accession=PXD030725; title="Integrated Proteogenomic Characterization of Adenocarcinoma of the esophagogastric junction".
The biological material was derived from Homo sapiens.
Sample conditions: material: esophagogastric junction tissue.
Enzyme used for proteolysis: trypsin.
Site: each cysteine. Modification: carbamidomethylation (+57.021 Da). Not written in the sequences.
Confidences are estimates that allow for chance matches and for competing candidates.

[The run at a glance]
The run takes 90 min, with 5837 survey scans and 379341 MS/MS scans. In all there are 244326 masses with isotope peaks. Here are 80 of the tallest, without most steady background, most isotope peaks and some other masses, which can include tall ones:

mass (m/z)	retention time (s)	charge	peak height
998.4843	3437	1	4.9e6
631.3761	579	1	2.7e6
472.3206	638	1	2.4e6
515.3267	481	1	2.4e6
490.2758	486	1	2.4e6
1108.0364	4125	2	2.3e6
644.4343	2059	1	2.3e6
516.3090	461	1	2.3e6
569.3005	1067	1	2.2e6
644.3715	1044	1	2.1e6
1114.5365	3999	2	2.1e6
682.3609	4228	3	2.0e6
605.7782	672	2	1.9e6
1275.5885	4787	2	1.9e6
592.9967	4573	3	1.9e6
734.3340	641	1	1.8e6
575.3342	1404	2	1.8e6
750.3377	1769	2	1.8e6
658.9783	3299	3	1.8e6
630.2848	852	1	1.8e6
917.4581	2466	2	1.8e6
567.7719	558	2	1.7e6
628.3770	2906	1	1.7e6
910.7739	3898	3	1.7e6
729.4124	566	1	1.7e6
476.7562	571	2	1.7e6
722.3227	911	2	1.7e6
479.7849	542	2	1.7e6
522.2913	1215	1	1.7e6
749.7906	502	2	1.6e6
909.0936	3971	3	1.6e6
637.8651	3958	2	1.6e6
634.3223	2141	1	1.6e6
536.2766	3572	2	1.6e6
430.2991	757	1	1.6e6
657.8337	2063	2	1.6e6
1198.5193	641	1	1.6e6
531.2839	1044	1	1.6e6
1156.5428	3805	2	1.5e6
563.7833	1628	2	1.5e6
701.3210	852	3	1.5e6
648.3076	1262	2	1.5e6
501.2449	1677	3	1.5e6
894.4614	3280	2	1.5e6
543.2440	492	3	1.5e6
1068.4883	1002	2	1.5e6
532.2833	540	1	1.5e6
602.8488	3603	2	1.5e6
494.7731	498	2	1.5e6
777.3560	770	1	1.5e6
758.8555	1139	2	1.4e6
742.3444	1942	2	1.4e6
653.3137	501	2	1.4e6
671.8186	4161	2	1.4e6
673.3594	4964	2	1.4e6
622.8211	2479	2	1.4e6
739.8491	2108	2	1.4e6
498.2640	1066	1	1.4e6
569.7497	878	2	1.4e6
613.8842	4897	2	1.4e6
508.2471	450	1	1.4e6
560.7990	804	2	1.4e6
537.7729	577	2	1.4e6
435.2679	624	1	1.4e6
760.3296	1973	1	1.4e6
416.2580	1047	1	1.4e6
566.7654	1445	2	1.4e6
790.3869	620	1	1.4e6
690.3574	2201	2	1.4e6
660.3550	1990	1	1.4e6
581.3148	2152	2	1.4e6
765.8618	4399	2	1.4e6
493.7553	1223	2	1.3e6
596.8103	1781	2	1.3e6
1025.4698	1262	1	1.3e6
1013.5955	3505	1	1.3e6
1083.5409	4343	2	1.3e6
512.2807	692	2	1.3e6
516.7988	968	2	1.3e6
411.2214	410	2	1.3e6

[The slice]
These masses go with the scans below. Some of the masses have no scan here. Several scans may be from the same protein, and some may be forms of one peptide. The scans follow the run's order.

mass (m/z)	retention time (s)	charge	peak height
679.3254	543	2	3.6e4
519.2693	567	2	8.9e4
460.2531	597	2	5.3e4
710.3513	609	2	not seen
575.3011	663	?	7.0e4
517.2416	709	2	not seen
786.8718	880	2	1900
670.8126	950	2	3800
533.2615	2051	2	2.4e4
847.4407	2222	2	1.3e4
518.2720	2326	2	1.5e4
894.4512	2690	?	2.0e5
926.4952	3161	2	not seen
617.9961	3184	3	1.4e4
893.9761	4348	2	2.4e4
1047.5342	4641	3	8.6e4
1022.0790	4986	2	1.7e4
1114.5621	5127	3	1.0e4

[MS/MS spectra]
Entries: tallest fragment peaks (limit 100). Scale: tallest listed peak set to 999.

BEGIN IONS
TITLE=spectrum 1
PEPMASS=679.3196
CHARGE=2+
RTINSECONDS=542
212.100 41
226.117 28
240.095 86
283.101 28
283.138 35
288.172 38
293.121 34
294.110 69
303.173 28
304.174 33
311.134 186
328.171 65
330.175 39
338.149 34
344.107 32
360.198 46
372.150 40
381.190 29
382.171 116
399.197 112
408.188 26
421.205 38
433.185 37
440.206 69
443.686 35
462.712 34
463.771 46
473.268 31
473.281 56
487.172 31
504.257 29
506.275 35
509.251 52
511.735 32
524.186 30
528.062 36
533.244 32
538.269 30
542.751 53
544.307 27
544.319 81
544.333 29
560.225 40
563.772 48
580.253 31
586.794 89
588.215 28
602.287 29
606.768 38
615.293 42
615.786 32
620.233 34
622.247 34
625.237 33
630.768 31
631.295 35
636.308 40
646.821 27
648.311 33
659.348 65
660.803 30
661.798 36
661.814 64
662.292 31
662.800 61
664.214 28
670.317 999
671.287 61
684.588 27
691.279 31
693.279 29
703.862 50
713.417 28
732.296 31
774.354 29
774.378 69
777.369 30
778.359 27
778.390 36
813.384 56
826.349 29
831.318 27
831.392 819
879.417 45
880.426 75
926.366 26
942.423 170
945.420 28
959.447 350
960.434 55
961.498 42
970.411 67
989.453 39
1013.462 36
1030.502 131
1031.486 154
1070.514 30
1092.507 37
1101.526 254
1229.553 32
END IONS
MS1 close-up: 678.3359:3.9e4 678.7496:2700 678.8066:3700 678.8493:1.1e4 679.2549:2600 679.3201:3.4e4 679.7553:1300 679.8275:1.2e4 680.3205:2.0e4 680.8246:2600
Proposed peptides:
1. QQAAQGDDAGLQR (99%)
Protein: Utrophin (UTRN, P46939)
Fragment ions: parent-H2O++ 670.317 | y8 831.392 | y9 959.447 | y11 1101.526 | b3-NH3 311.134 | y9-NH3 942.423 | y10 1030.502 | b4-NH3 382.171 | b4 399.197 | b2-NH3 240.095 | y5 544.319 | y7 774.378 | y6 659.348 | y8-H2O 813.384 | y4 473.281 | y11-NH3++ 542.751 | b5-H2O 509.251 | y12++ 615.293 | internal-AQGD 372.150 | y6++ 330.175 | y10-NH3 1013.462 | b4-H2O 381.190 | y2 303.173

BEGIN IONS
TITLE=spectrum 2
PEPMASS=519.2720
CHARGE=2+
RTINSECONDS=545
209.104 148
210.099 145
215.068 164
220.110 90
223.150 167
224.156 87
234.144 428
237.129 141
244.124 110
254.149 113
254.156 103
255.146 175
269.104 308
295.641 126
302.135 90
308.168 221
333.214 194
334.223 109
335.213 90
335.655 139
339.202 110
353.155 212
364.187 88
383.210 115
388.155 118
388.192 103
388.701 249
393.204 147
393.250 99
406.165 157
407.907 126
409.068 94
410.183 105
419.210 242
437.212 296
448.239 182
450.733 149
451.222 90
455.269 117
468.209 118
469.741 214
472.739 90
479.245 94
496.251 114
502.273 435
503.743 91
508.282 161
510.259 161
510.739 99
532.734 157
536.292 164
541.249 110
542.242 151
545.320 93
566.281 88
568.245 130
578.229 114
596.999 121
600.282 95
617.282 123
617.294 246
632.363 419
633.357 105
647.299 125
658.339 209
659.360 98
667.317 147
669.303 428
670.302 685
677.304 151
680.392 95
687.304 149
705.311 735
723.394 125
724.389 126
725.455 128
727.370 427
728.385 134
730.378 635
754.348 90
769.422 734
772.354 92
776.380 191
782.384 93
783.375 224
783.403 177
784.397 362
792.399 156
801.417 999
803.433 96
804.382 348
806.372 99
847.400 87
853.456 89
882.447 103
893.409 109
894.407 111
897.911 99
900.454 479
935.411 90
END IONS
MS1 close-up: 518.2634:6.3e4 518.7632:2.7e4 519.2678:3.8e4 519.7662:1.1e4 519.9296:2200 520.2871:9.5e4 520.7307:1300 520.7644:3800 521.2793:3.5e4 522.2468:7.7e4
Proposed peptides:
1. VHALN[Deamidated]NVNR (98%)
Protein: Utrophin (UTRN, P46939)
Fragment ions: y7 801.417 | y6 730.378 | y4 502.273 | y7-NH3 784.397 | y5 617.294 | b3 308.168 | y8++ 469.741 | parent-H2O++ 510.259 | b2 237.129

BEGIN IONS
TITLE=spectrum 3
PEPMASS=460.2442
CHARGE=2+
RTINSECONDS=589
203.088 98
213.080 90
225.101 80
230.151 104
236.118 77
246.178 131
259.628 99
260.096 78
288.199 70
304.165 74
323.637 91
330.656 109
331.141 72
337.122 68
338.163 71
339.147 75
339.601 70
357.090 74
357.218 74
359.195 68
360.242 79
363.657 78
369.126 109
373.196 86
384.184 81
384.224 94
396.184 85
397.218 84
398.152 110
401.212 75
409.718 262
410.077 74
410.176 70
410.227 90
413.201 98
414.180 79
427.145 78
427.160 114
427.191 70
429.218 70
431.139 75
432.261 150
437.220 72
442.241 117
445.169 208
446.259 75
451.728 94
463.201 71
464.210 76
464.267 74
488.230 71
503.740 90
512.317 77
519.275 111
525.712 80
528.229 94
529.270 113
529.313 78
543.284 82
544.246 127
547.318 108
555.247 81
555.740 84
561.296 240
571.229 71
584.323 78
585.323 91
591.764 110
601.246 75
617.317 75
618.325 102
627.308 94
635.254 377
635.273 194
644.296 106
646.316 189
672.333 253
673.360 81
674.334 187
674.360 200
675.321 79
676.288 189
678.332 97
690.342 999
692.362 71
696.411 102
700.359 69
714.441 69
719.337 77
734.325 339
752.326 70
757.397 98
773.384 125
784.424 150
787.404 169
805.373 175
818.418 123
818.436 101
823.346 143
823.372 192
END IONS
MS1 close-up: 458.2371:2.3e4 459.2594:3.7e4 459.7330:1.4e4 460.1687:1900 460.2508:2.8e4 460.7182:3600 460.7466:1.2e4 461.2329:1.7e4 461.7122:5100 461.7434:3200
Proposed peptides:
1. TKEEWVK (99%)
Protein: Utrophin (UTRN, P46939)
Fragment ions: y5 690.342 | y6++ 409.718 | y5-H2O 672.333 | y4 561.296 | internal-EEW 445.169 | y3 432.261 | y2 246.178 | b6 773.384 | internal-EEW-H2O 427.160 | b2 230.151 | y6 818.436 | parent-NH3++ 451.728 | y4-H2O 543.284 | y6-NH3++ 401.212 | b4 488.230 | b3 359.195

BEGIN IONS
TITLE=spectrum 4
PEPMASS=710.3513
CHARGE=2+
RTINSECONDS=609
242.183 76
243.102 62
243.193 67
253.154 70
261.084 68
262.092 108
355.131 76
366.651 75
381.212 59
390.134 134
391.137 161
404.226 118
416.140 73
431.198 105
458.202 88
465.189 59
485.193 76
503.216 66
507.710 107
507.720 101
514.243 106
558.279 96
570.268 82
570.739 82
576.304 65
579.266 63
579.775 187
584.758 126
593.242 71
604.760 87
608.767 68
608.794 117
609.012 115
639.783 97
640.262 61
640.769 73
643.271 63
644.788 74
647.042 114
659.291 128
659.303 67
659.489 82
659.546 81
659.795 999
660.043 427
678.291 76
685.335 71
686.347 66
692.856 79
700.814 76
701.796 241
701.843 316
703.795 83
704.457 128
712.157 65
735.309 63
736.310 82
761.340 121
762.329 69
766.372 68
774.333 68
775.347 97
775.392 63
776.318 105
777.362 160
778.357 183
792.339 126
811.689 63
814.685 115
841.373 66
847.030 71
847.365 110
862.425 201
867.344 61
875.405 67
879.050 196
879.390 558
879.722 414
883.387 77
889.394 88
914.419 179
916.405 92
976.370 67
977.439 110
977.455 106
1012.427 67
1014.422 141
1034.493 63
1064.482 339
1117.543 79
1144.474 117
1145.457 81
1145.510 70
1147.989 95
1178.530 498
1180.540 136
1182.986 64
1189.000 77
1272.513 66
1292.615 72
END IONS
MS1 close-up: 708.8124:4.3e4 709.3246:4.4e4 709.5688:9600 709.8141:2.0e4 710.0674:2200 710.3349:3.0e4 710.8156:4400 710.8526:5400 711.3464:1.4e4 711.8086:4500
Proposed peptides:
1. KINSDSEELTQR (99%)
Protein: Utrophin (UTRN, P46939)
Fragment ions: y10 1178.530 | y9 1064.482 | parent-NH3++ 701.843 | y7 862.425 | y3 404.226 | y8 977.455 | b5 558.279 | b10 1117.543 | b2 242.183 | y6 775.392

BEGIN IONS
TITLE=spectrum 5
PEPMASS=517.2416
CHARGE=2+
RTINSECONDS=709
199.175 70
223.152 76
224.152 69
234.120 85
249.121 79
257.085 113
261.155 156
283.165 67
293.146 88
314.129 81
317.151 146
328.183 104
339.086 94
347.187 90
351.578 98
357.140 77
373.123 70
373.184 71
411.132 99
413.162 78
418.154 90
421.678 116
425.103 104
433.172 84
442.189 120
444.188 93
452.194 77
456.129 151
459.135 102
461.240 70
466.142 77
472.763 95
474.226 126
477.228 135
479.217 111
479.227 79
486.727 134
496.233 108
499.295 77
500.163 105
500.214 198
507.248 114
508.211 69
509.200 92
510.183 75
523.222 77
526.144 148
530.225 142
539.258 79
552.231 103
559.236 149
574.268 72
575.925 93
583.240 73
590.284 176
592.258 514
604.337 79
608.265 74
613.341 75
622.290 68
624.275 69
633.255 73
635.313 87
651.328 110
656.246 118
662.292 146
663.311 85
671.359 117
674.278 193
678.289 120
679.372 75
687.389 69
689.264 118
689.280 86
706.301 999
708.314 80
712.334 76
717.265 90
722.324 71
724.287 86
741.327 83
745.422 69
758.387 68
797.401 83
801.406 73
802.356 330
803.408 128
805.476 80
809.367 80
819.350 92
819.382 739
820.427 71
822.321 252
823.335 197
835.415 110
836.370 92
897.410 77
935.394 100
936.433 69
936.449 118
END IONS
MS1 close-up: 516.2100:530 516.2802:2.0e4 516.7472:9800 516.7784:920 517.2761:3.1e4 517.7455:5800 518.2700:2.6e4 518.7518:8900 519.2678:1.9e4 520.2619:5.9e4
Proposed peptides:
1. DVLNDSENK (99%)
Protein: Utrophin (UTRN, P46939)
Fragment ions: y6 706.301 | y7 819.382 | y5 592.258 | y7-NH3 802.356 | y2 261.155 | y4 477.228 | b3 328.183 | y6-NH3 689.280

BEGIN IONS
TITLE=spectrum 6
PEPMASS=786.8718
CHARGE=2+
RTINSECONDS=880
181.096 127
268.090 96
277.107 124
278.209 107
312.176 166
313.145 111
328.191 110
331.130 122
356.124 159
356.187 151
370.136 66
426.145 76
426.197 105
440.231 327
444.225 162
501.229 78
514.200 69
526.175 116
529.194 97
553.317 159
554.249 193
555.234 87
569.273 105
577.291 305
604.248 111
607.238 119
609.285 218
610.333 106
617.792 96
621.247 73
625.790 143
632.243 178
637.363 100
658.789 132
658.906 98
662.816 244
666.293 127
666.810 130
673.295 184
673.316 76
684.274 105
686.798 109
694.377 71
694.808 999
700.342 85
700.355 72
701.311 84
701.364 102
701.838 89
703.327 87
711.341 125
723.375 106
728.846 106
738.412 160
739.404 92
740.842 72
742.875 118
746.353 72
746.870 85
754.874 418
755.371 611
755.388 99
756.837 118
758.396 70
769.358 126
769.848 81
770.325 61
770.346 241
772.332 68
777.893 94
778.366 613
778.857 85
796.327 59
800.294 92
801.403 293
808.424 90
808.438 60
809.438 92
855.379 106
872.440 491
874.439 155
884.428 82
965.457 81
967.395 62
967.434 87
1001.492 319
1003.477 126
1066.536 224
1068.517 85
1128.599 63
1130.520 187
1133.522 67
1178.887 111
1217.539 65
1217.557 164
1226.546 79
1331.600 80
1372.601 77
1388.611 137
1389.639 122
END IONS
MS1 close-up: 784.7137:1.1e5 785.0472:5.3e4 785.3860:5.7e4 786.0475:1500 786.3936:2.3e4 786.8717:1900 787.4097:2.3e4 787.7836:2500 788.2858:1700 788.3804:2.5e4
Proposed peptides:
1. ALGNSEEATM[Oxidation]LQHR (99%)
Protein: Utrophin (UTRN, P46939)
Fragment ions: y12++ 694.808 | parent-NH3++ 778.366 | parent-CH4SO++ M+1 755.371 | y7 872.440 | parent-CH4SO++ 754.874 | y3 440.231 | y8 1001.492 | y6 801.403 | y12-CH4SO++ 662.816 | y10++ 609.285 | b6-H2O 554.249 | y9 1130.520 | y2 312.176 | y10 1217.557 | y4 553.317 | b4 356.187 | y12 1388.611 | y11++ 666.293 | b9-H2O 855.379 | b5-NH3 426.197 | b7-NH3 684.274 | b6-NH3 555.234 | b7 701.311 | y11 1331.600 | a7 673.316 | y5 700.355 | b8 772.332 | b11 1133.522 | y7-CH4SO 808.438

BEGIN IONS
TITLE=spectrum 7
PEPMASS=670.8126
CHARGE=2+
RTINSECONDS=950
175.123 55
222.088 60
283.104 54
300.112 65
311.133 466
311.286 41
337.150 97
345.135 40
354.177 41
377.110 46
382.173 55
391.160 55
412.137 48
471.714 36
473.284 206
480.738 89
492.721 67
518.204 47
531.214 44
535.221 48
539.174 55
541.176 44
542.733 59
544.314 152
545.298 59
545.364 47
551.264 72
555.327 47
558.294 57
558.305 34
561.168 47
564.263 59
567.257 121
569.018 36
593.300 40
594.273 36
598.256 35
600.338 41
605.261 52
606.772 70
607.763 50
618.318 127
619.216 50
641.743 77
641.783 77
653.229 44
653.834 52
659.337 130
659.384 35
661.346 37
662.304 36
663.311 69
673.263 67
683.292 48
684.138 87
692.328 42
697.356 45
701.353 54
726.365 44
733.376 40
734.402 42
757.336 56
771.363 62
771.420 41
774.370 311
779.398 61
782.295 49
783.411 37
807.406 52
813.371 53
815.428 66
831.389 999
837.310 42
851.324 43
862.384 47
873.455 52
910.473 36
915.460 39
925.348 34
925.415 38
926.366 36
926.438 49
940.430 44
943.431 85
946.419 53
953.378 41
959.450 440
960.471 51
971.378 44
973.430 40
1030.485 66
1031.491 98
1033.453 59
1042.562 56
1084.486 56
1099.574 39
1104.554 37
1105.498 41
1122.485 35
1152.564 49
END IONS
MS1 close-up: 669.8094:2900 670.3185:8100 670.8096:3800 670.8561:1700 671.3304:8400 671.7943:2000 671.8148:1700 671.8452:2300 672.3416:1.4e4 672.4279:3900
Against scan 1, the neutral mass is about 17.01 Da lighter. Shared peaks include scan 1's y4, y5, y6, y7, y8, y9 and y10. Moved by the same mass: that scan's b4 to 382.173.
Proposed peptides:
1. [Gln->pyro-Glu]-QQAAQGDDAGLQR (99%)
Protein: Utrophin (UTRN, P46939)
Fragment ions: y8 831.389 | b3 311.133 | y9 959.450 | y7 774.370 | y4 473.284 | y5 544.314 | y6 659.337 | b6 567.257 | y11++ 551.264 | y12-NH3++ 606.772 | y10 1030.485 | b2-H2O 222.088 | y7-NH3 757.336 | y11-NH3 1084.486 | b4 382.173 | y8-H2O 813.371 | b9-NH3 851.324 | a4 354.177 | y9-NH3++ 471.714 | parent-NH3++ 662.304 | b10 925.348

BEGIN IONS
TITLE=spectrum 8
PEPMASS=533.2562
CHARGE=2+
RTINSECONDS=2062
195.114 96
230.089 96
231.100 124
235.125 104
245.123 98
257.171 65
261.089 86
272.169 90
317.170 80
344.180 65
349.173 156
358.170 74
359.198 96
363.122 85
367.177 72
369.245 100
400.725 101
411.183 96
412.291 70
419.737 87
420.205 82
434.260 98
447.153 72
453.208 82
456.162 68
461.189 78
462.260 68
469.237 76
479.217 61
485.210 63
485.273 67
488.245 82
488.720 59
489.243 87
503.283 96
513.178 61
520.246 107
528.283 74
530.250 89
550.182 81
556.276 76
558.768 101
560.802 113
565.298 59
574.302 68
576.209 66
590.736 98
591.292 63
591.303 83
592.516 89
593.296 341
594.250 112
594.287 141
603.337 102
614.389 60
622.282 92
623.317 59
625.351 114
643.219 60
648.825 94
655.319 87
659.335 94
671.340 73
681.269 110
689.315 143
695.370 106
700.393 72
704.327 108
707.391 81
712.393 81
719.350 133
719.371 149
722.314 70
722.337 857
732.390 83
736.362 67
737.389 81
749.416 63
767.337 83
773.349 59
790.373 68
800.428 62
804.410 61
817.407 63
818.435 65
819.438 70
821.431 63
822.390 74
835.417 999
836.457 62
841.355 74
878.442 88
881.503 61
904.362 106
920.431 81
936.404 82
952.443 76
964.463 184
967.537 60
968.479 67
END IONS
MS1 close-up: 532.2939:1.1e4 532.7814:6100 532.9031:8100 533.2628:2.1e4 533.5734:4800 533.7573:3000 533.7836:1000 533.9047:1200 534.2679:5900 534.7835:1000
Proposed peptides:
1. TELEMLSDK (99%)
Protein: Utrophin (UTRN, P46939)
Fragment ions: y7 835.417 | y6 722.337 | y5 593.296 | y8 964.463 | y3 349.173 | b2 231.100 | y6-H2O 704.327 | y4 462.260 | b3 344.180 | y7-H2O 817.407

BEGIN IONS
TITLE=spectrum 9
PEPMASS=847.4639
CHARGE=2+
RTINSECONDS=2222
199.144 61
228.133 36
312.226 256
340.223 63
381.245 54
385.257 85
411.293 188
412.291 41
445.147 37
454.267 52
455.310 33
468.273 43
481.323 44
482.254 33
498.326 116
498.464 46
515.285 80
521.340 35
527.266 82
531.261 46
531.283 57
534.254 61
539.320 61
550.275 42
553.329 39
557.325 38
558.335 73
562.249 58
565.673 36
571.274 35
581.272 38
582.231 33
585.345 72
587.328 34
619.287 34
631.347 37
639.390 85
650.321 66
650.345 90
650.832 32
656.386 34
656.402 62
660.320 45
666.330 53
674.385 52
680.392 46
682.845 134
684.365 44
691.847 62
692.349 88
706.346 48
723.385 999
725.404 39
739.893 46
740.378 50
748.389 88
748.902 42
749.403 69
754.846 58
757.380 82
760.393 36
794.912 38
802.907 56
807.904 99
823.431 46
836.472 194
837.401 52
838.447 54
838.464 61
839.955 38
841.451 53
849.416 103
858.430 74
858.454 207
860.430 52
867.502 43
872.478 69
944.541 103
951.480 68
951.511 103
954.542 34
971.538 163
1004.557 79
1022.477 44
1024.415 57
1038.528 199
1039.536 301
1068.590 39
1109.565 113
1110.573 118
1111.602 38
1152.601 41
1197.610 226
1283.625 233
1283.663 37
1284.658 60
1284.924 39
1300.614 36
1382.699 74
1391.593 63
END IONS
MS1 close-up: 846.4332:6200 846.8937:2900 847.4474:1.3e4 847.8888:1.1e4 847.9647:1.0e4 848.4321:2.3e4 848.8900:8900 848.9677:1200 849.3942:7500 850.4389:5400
Proposed peptides:
1. VVLVSSASDIPVQSHR (99%)
Protein: Utrophin (UTRN, P46939)
Fragment ions: y6 723.385 | b3 312.226 | y12 1283.625 | b9 858.454 | y9 1038.528 | y7 836.472 | b4 411.293 | b10 971.538 | y13-H2O++ 682.845 | y10 M+1 1110.573 | b5 498.326 | y10 1109.565 | y13++ M+1 692.349 | y14++ 748.389 | y4 527.266 | y13 1382.699 | b7 656.402 | y13++ 691.847 | parent-H2O++ 838.464 | b2 199.144 | b11 1068.590 | internal-VQ 228.133

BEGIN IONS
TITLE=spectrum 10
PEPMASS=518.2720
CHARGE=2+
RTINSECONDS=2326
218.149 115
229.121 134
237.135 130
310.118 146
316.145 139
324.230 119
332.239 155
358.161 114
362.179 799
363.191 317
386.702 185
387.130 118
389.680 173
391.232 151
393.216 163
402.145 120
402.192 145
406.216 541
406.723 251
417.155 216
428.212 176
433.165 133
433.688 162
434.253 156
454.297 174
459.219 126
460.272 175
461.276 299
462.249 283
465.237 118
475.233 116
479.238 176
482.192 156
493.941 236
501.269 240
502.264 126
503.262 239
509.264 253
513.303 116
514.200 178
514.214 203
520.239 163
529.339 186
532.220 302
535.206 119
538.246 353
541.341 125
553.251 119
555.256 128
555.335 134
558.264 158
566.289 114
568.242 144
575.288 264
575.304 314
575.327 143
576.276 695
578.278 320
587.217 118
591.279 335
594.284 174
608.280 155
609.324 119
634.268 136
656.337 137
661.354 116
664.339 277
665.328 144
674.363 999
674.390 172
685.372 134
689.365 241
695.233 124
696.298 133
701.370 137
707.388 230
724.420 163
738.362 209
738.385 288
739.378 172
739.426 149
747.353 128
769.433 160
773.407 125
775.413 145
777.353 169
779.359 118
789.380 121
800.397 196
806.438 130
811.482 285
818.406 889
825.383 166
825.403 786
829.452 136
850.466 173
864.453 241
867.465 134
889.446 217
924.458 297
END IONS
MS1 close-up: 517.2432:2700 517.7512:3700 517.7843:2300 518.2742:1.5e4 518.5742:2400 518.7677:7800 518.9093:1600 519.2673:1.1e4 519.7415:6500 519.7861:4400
Proposed peptides:
1. [Gln->pyro-Glu]-QIHVDIEAK (99%)
Protein: Utrophin (UTRN, P46939)
Fragment ions: y6 674.363 | b7 818.406 | b3 362.179 | b5 576.276 | y7++ 406.216 | y5 575.304 | parent-H2O++ 509.264 | b6 689.365 | b8 889.446 | b7-H2O 800.397 | y4 460.272 | b5-H2O 558.264 | y2 218.149 | internal-DIE 358.161

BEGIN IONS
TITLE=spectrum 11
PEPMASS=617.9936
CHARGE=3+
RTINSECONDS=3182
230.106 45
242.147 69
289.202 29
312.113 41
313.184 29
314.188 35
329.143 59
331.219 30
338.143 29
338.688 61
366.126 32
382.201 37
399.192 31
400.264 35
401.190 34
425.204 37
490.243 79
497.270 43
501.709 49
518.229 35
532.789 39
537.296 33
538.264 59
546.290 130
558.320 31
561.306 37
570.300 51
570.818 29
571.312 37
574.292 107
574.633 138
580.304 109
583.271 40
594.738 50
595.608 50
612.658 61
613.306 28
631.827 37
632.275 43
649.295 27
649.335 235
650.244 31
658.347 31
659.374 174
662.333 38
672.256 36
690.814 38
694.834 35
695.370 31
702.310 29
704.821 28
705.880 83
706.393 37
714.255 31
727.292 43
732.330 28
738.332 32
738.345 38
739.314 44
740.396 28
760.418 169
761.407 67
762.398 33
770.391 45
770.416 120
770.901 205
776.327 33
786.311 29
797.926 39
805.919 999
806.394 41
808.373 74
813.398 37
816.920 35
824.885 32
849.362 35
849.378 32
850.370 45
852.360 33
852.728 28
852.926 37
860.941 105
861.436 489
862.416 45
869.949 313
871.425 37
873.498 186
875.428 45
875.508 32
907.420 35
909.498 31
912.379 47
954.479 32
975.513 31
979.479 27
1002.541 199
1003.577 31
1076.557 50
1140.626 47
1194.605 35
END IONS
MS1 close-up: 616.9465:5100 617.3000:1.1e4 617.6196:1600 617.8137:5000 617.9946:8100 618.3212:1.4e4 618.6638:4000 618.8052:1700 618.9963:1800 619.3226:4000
Proposed peptides:
1. IQAEISAHELTLEELR (99%)
Protein: Utrophin (UTRN, P46939)
Fragment ions: y14++ 805.919 | y15-NH3++ 861.436 | y15++ 869.949 | y11++ 649.335 | y8 1002.541 | y7 873.498 | y5 659.374 | y6 760.418 | y4 546.290 | y15+++ 580.304 | y15-H2O++ 860.941 | y12++ 705.880 | b9++ 490.243 | b2 242.147 | y13-H2O++ 761.407 | internal-QAE 329.143 | b10-NH3++ 538.264 | y9++ 570.300 | y13++ 770.391 | y9-H2O++ 561.306 | b4-NH3 425.204 | b5-H2O 537.296 | b7-H2O 695.370 | b3 313.184 | internal-AHE 338.143 | b9 979.479

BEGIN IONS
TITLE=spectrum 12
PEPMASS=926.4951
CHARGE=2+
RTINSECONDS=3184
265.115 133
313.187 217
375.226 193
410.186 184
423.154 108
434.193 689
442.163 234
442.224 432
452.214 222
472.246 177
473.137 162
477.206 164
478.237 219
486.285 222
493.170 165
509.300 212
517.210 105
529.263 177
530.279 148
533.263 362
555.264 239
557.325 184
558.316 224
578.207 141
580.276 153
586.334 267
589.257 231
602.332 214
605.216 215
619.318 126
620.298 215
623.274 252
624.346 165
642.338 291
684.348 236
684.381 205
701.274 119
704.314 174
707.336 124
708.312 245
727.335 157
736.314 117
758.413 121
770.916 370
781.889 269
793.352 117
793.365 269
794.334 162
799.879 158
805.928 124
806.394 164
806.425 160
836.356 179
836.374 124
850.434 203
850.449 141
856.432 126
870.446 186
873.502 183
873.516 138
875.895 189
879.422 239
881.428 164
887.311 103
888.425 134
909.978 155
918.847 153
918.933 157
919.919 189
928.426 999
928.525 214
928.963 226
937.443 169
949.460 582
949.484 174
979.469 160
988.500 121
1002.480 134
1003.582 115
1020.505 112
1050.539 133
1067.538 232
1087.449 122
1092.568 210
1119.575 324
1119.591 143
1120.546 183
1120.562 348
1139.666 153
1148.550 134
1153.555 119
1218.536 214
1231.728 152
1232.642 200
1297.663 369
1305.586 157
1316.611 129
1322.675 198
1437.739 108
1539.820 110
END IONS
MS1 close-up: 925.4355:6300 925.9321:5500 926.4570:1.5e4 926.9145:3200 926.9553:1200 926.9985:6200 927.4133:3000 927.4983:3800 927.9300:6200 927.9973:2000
Same neutral mass as scan 11, at another charge and at about the same time. Recurring here: that scan's b3, b9, y7 and y14++.
Proposed peptides:
1. IQAEISAHELTLEELR (90%)
Protein: Utrophin (UTRN, P46939)
Fragment ions: b4 442.224 | y11 1297.663 | b6 642.338 | b3 313.187 | b10 1092.568 | y7 873.502 | y4-NH3 529.263 | b6-H2O 624.346 | y14++ M+1 806.425 | b9 979.469 | b8 850.449 | y14++ 805.928 | y13 1539.820

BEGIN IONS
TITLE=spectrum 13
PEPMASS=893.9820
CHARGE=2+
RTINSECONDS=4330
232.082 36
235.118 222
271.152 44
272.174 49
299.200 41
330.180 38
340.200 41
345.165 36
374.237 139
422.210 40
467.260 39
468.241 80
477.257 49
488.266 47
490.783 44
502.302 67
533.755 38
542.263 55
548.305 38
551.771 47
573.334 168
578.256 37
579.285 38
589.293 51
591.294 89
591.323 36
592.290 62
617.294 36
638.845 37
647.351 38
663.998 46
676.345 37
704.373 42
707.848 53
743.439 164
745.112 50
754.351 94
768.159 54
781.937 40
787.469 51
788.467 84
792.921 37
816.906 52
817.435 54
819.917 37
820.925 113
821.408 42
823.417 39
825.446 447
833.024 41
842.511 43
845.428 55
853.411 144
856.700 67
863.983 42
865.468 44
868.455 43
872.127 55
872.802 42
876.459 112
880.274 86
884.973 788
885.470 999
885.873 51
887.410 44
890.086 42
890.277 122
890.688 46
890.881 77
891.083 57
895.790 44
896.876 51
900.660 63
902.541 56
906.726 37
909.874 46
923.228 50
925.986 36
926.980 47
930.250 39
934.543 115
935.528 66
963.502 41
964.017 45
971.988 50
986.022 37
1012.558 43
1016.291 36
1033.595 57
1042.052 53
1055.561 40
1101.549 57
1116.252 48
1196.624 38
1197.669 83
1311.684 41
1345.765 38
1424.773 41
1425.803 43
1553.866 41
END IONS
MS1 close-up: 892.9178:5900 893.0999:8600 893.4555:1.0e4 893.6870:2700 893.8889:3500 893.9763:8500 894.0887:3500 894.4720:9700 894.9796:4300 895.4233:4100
Proposed peptides:
1. HPQLDYVFTLAQNLK (99%)
Protein: Utrophin (UTRN, P46939)
Fragment ions: parent-NH3++ 885.470 | parent-H2O++ 884.973 | y14++ 825.446 | b2 235.118 | y5 573.334 | b7 853.411 | y3 374.237 | y8 934.543 | b14++ 820.925 | b6 754.351 | b5 591.294 | y4 502.302 | y9 1033.595 | b9 1101.549 | b9-H2O++ 542.263 | y7 787.469 | y12-NH3++ 704.373 | y11 1311.684 | y12 1424.773 | y11-H2O++ 647.351 | b10-H2O 1196.624 | b3-H2O 345.165 | internal-PQLDY 617.294

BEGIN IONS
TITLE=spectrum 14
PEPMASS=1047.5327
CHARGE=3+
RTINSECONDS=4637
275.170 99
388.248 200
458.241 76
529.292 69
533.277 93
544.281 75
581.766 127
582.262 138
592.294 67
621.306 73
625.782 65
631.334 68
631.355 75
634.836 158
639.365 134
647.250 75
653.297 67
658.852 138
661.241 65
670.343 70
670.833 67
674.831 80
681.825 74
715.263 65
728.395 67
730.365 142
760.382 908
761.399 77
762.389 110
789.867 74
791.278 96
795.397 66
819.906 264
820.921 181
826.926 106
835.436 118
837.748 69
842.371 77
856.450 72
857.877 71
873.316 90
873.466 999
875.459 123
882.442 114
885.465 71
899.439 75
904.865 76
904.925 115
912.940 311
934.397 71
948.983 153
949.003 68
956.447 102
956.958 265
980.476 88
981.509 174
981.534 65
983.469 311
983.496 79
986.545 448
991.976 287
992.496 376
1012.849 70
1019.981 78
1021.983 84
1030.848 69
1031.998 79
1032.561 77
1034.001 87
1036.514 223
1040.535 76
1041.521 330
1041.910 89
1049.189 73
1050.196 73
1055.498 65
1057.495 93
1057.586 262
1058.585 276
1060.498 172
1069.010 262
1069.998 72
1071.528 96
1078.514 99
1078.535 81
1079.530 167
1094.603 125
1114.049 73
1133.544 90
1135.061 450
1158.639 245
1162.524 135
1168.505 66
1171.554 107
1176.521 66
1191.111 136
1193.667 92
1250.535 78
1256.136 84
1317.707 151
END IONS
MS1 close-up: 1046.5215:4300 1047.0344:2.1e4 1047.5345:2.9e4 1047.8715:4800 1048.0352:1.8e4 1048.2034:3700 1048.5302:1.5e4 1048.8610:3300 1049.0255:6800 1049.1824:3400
Proposed peptides:
1. VNSLTHMVVIVDENSGESATAILEDQLQK (99%)
Protein: Utrophin (UTRN, P46939)
Fragment ions: y7 873.466 | y6 760.382 | y8 986.545 | parent-H2O+++ 1041.521 | b17++ 912.940 | b19-NH3++ 983.469 | b19++ 991.976 | y9 M+1 1058.585 | b15++ 819.906 | y9 1057.586 | b21-H2O++ 1069.010 | y10 1158.639 | y3 388.248 | b9 981.509 | y12++ 658.852 | b23++ 1191.111 | b10 1094.603 | b8 882.442 | b18++ 956.447 | y2 275.170 | y20-H2O++ 1071.528 | b11 1193.667 | b20-NH3++ 1034.001 | y7-NH3 856.450 | y9++ 529.292 | y5 631.334 | y15++ 795.397

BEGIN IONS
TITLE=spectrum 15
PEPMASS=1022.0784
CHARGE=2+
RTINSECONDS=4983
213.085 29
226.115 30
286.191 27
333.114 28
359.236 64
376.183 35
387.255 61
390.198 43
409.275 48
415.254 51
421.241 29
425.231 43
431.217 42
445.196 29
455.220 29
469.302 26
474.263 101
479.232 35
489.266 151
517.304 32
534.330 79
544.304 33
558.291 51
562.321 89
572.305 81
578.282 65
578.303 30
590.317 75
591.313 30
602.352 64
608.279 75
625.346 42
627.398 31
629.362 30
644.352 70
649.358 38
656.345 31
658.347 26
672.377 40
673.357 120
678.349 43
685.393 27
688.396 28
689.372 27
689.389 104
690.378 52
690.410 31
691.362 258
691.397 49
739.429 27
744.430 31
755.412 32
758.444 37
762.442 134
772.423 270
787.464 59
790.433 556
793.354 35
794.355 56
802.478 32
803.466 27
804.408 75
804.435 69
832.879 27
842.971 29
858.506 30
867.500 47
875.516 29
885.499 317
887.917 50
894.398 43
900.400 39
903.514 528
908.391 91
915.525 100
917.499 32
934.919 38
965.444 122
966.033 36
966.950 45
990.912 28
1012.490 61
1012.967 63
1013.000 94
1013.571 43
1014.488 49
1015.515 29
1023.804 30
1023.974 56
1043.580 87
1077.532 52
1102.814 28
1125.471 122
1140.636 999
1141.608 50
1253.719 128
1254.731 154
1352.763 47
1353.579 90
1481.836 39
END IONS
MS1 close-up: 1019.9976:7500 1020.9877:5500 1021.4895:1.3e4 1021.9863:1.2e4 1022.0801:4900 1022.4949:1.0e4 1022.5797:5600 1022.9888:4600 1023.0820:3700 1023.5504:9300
Proposed peptides:
1. LTSLFEVLPQQVTIDAIR (99%)
Protein: Utrophin (UTRN, P46939)
Fragment ions: y10 1140.636 | b7 790.433 | b8 903.514 | b8-H2O 885.499 | b7-H2O 772.423 | b6 691.362 | y11 M+1 1254.731 | internal-LFEV 489.266 | a7 762.442 | y11 1253.719 | b6-H2O 673.357 | y4 474.263 | y8 915.525 | b5 562.321 | y9 1043.580 | a5 534.330 | y3 359.236 | y7 787.464 | b4 415.254 | parent-NH3++ 1013.571 | internal-LFE 390.198 | y13 1481.836 | internal-FEV 376.183 | b5-H2O 544.304 | a8 875.516 | y6 688.396

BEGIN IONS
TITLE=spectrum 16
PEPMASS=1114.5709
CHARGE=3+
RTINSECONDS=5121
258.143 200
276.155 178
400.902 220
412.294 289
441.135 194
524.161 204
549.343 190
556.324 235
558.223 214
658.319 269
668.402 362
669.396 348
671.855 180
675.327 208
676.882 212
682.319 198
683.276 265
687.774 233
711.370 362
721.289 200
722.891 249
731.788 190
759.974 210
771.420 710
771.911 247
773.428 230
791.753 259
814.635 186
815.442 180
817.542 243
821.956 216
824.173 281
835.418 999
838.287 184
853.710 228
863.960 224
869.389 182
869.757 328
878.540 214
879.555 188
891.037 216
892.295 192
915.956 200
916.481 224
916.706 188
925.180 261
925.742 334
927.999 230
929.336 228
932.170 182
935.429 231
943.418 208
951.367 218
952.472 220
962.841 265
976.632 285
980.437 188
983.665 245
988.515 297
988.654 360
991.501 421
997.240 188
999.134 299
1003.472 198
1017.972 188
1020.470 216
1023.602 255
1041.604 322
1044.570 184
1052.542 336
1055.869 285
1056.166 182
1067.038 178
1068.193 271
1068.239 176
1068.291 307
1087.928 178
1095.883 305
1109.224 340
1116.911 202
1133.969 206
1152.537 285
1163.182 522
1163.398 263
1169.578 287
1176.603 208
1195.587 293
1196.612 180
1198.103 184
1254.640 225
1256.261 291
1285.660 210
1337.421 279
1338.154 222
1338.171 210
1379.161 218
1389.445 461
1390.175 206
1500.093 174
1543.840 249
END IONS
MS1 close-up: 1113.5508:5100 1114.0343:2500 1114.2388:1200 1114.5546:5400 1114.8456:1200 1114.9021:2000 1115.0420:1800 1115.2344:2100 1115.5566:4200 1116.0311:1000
Proposed peptides:
1. LLIAQEPLYQCLVTTETFETGVPFSDLEK (60%)
Protein: Utrophin (UTRN, P46939), if the peptide is right
Fragment ions: y7 835.418 | y9 991.501 | b6 668.402 | b9 1041.604 | b9-H2O 1023.602 | y8-H2O 916.481 | b8 878.540 | y2-H2O 258.143 | y2 276.155

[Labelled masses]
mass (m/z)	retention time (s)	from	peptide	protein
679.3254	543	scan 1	QQAAQGDDAGLQR	UTRN
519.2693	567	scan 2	VHALN[Deamidated]NVNR	UTRN
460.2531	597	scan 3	TKEEWVK	UTRN
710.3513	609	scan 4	KINSDSEELTQR	UTRN
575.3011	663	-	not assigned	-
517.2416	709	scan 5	DVLNDSENK	UTRN
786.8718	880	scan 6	ALGNSEEATM[Oxidation]LQHR	UTRN
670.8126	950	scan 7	[Gln->pyro-Glu]-QQAAQGDDAGLQR	UTRN
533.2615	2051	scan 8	TELEMLSDK	UTRN
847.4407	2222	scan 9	VVLVSSASDIPVQSHR	UTRN
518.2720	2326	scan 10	[Gln->pyro-Glu]-QIHVDIEAK	UTRN
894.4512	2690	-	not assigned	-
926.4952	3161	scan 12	IQAEISAHELTLEELR	UTRN
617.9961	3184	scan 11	IQAEISAHELTLEELR	UTRN
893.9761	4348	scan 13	HPQLDYVFTLAQNLK	UTRN
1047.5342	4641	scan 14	VNSLTHMVVIVDENSGESATAILEDQLQK	UTRN
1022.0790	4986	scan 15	LTSLFEVLPQQVTIDAIR	UTRN
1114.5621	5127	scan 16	LLIAQEPLYQCLVTTETFETGVPFSDLEK (uncertain)	UTRN, if the peptide is right

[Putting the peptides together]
- Scans 1, 2, 3, 4, 5, 6, 7, 8, 9, 10, 11, 12, 13, 14 and 15: 13 peptides of Utrophin (UTRN, P46939). These scans cover residues 87-95, 247-264, 477-505, 609-620, 681-689, 816-822, 921-929, 1042-1054, 1380-1395, 2142-2150, 2206-2221, 2280-2294 and 2519-2532 of its 3433 residues. Scan 16 may belong here too.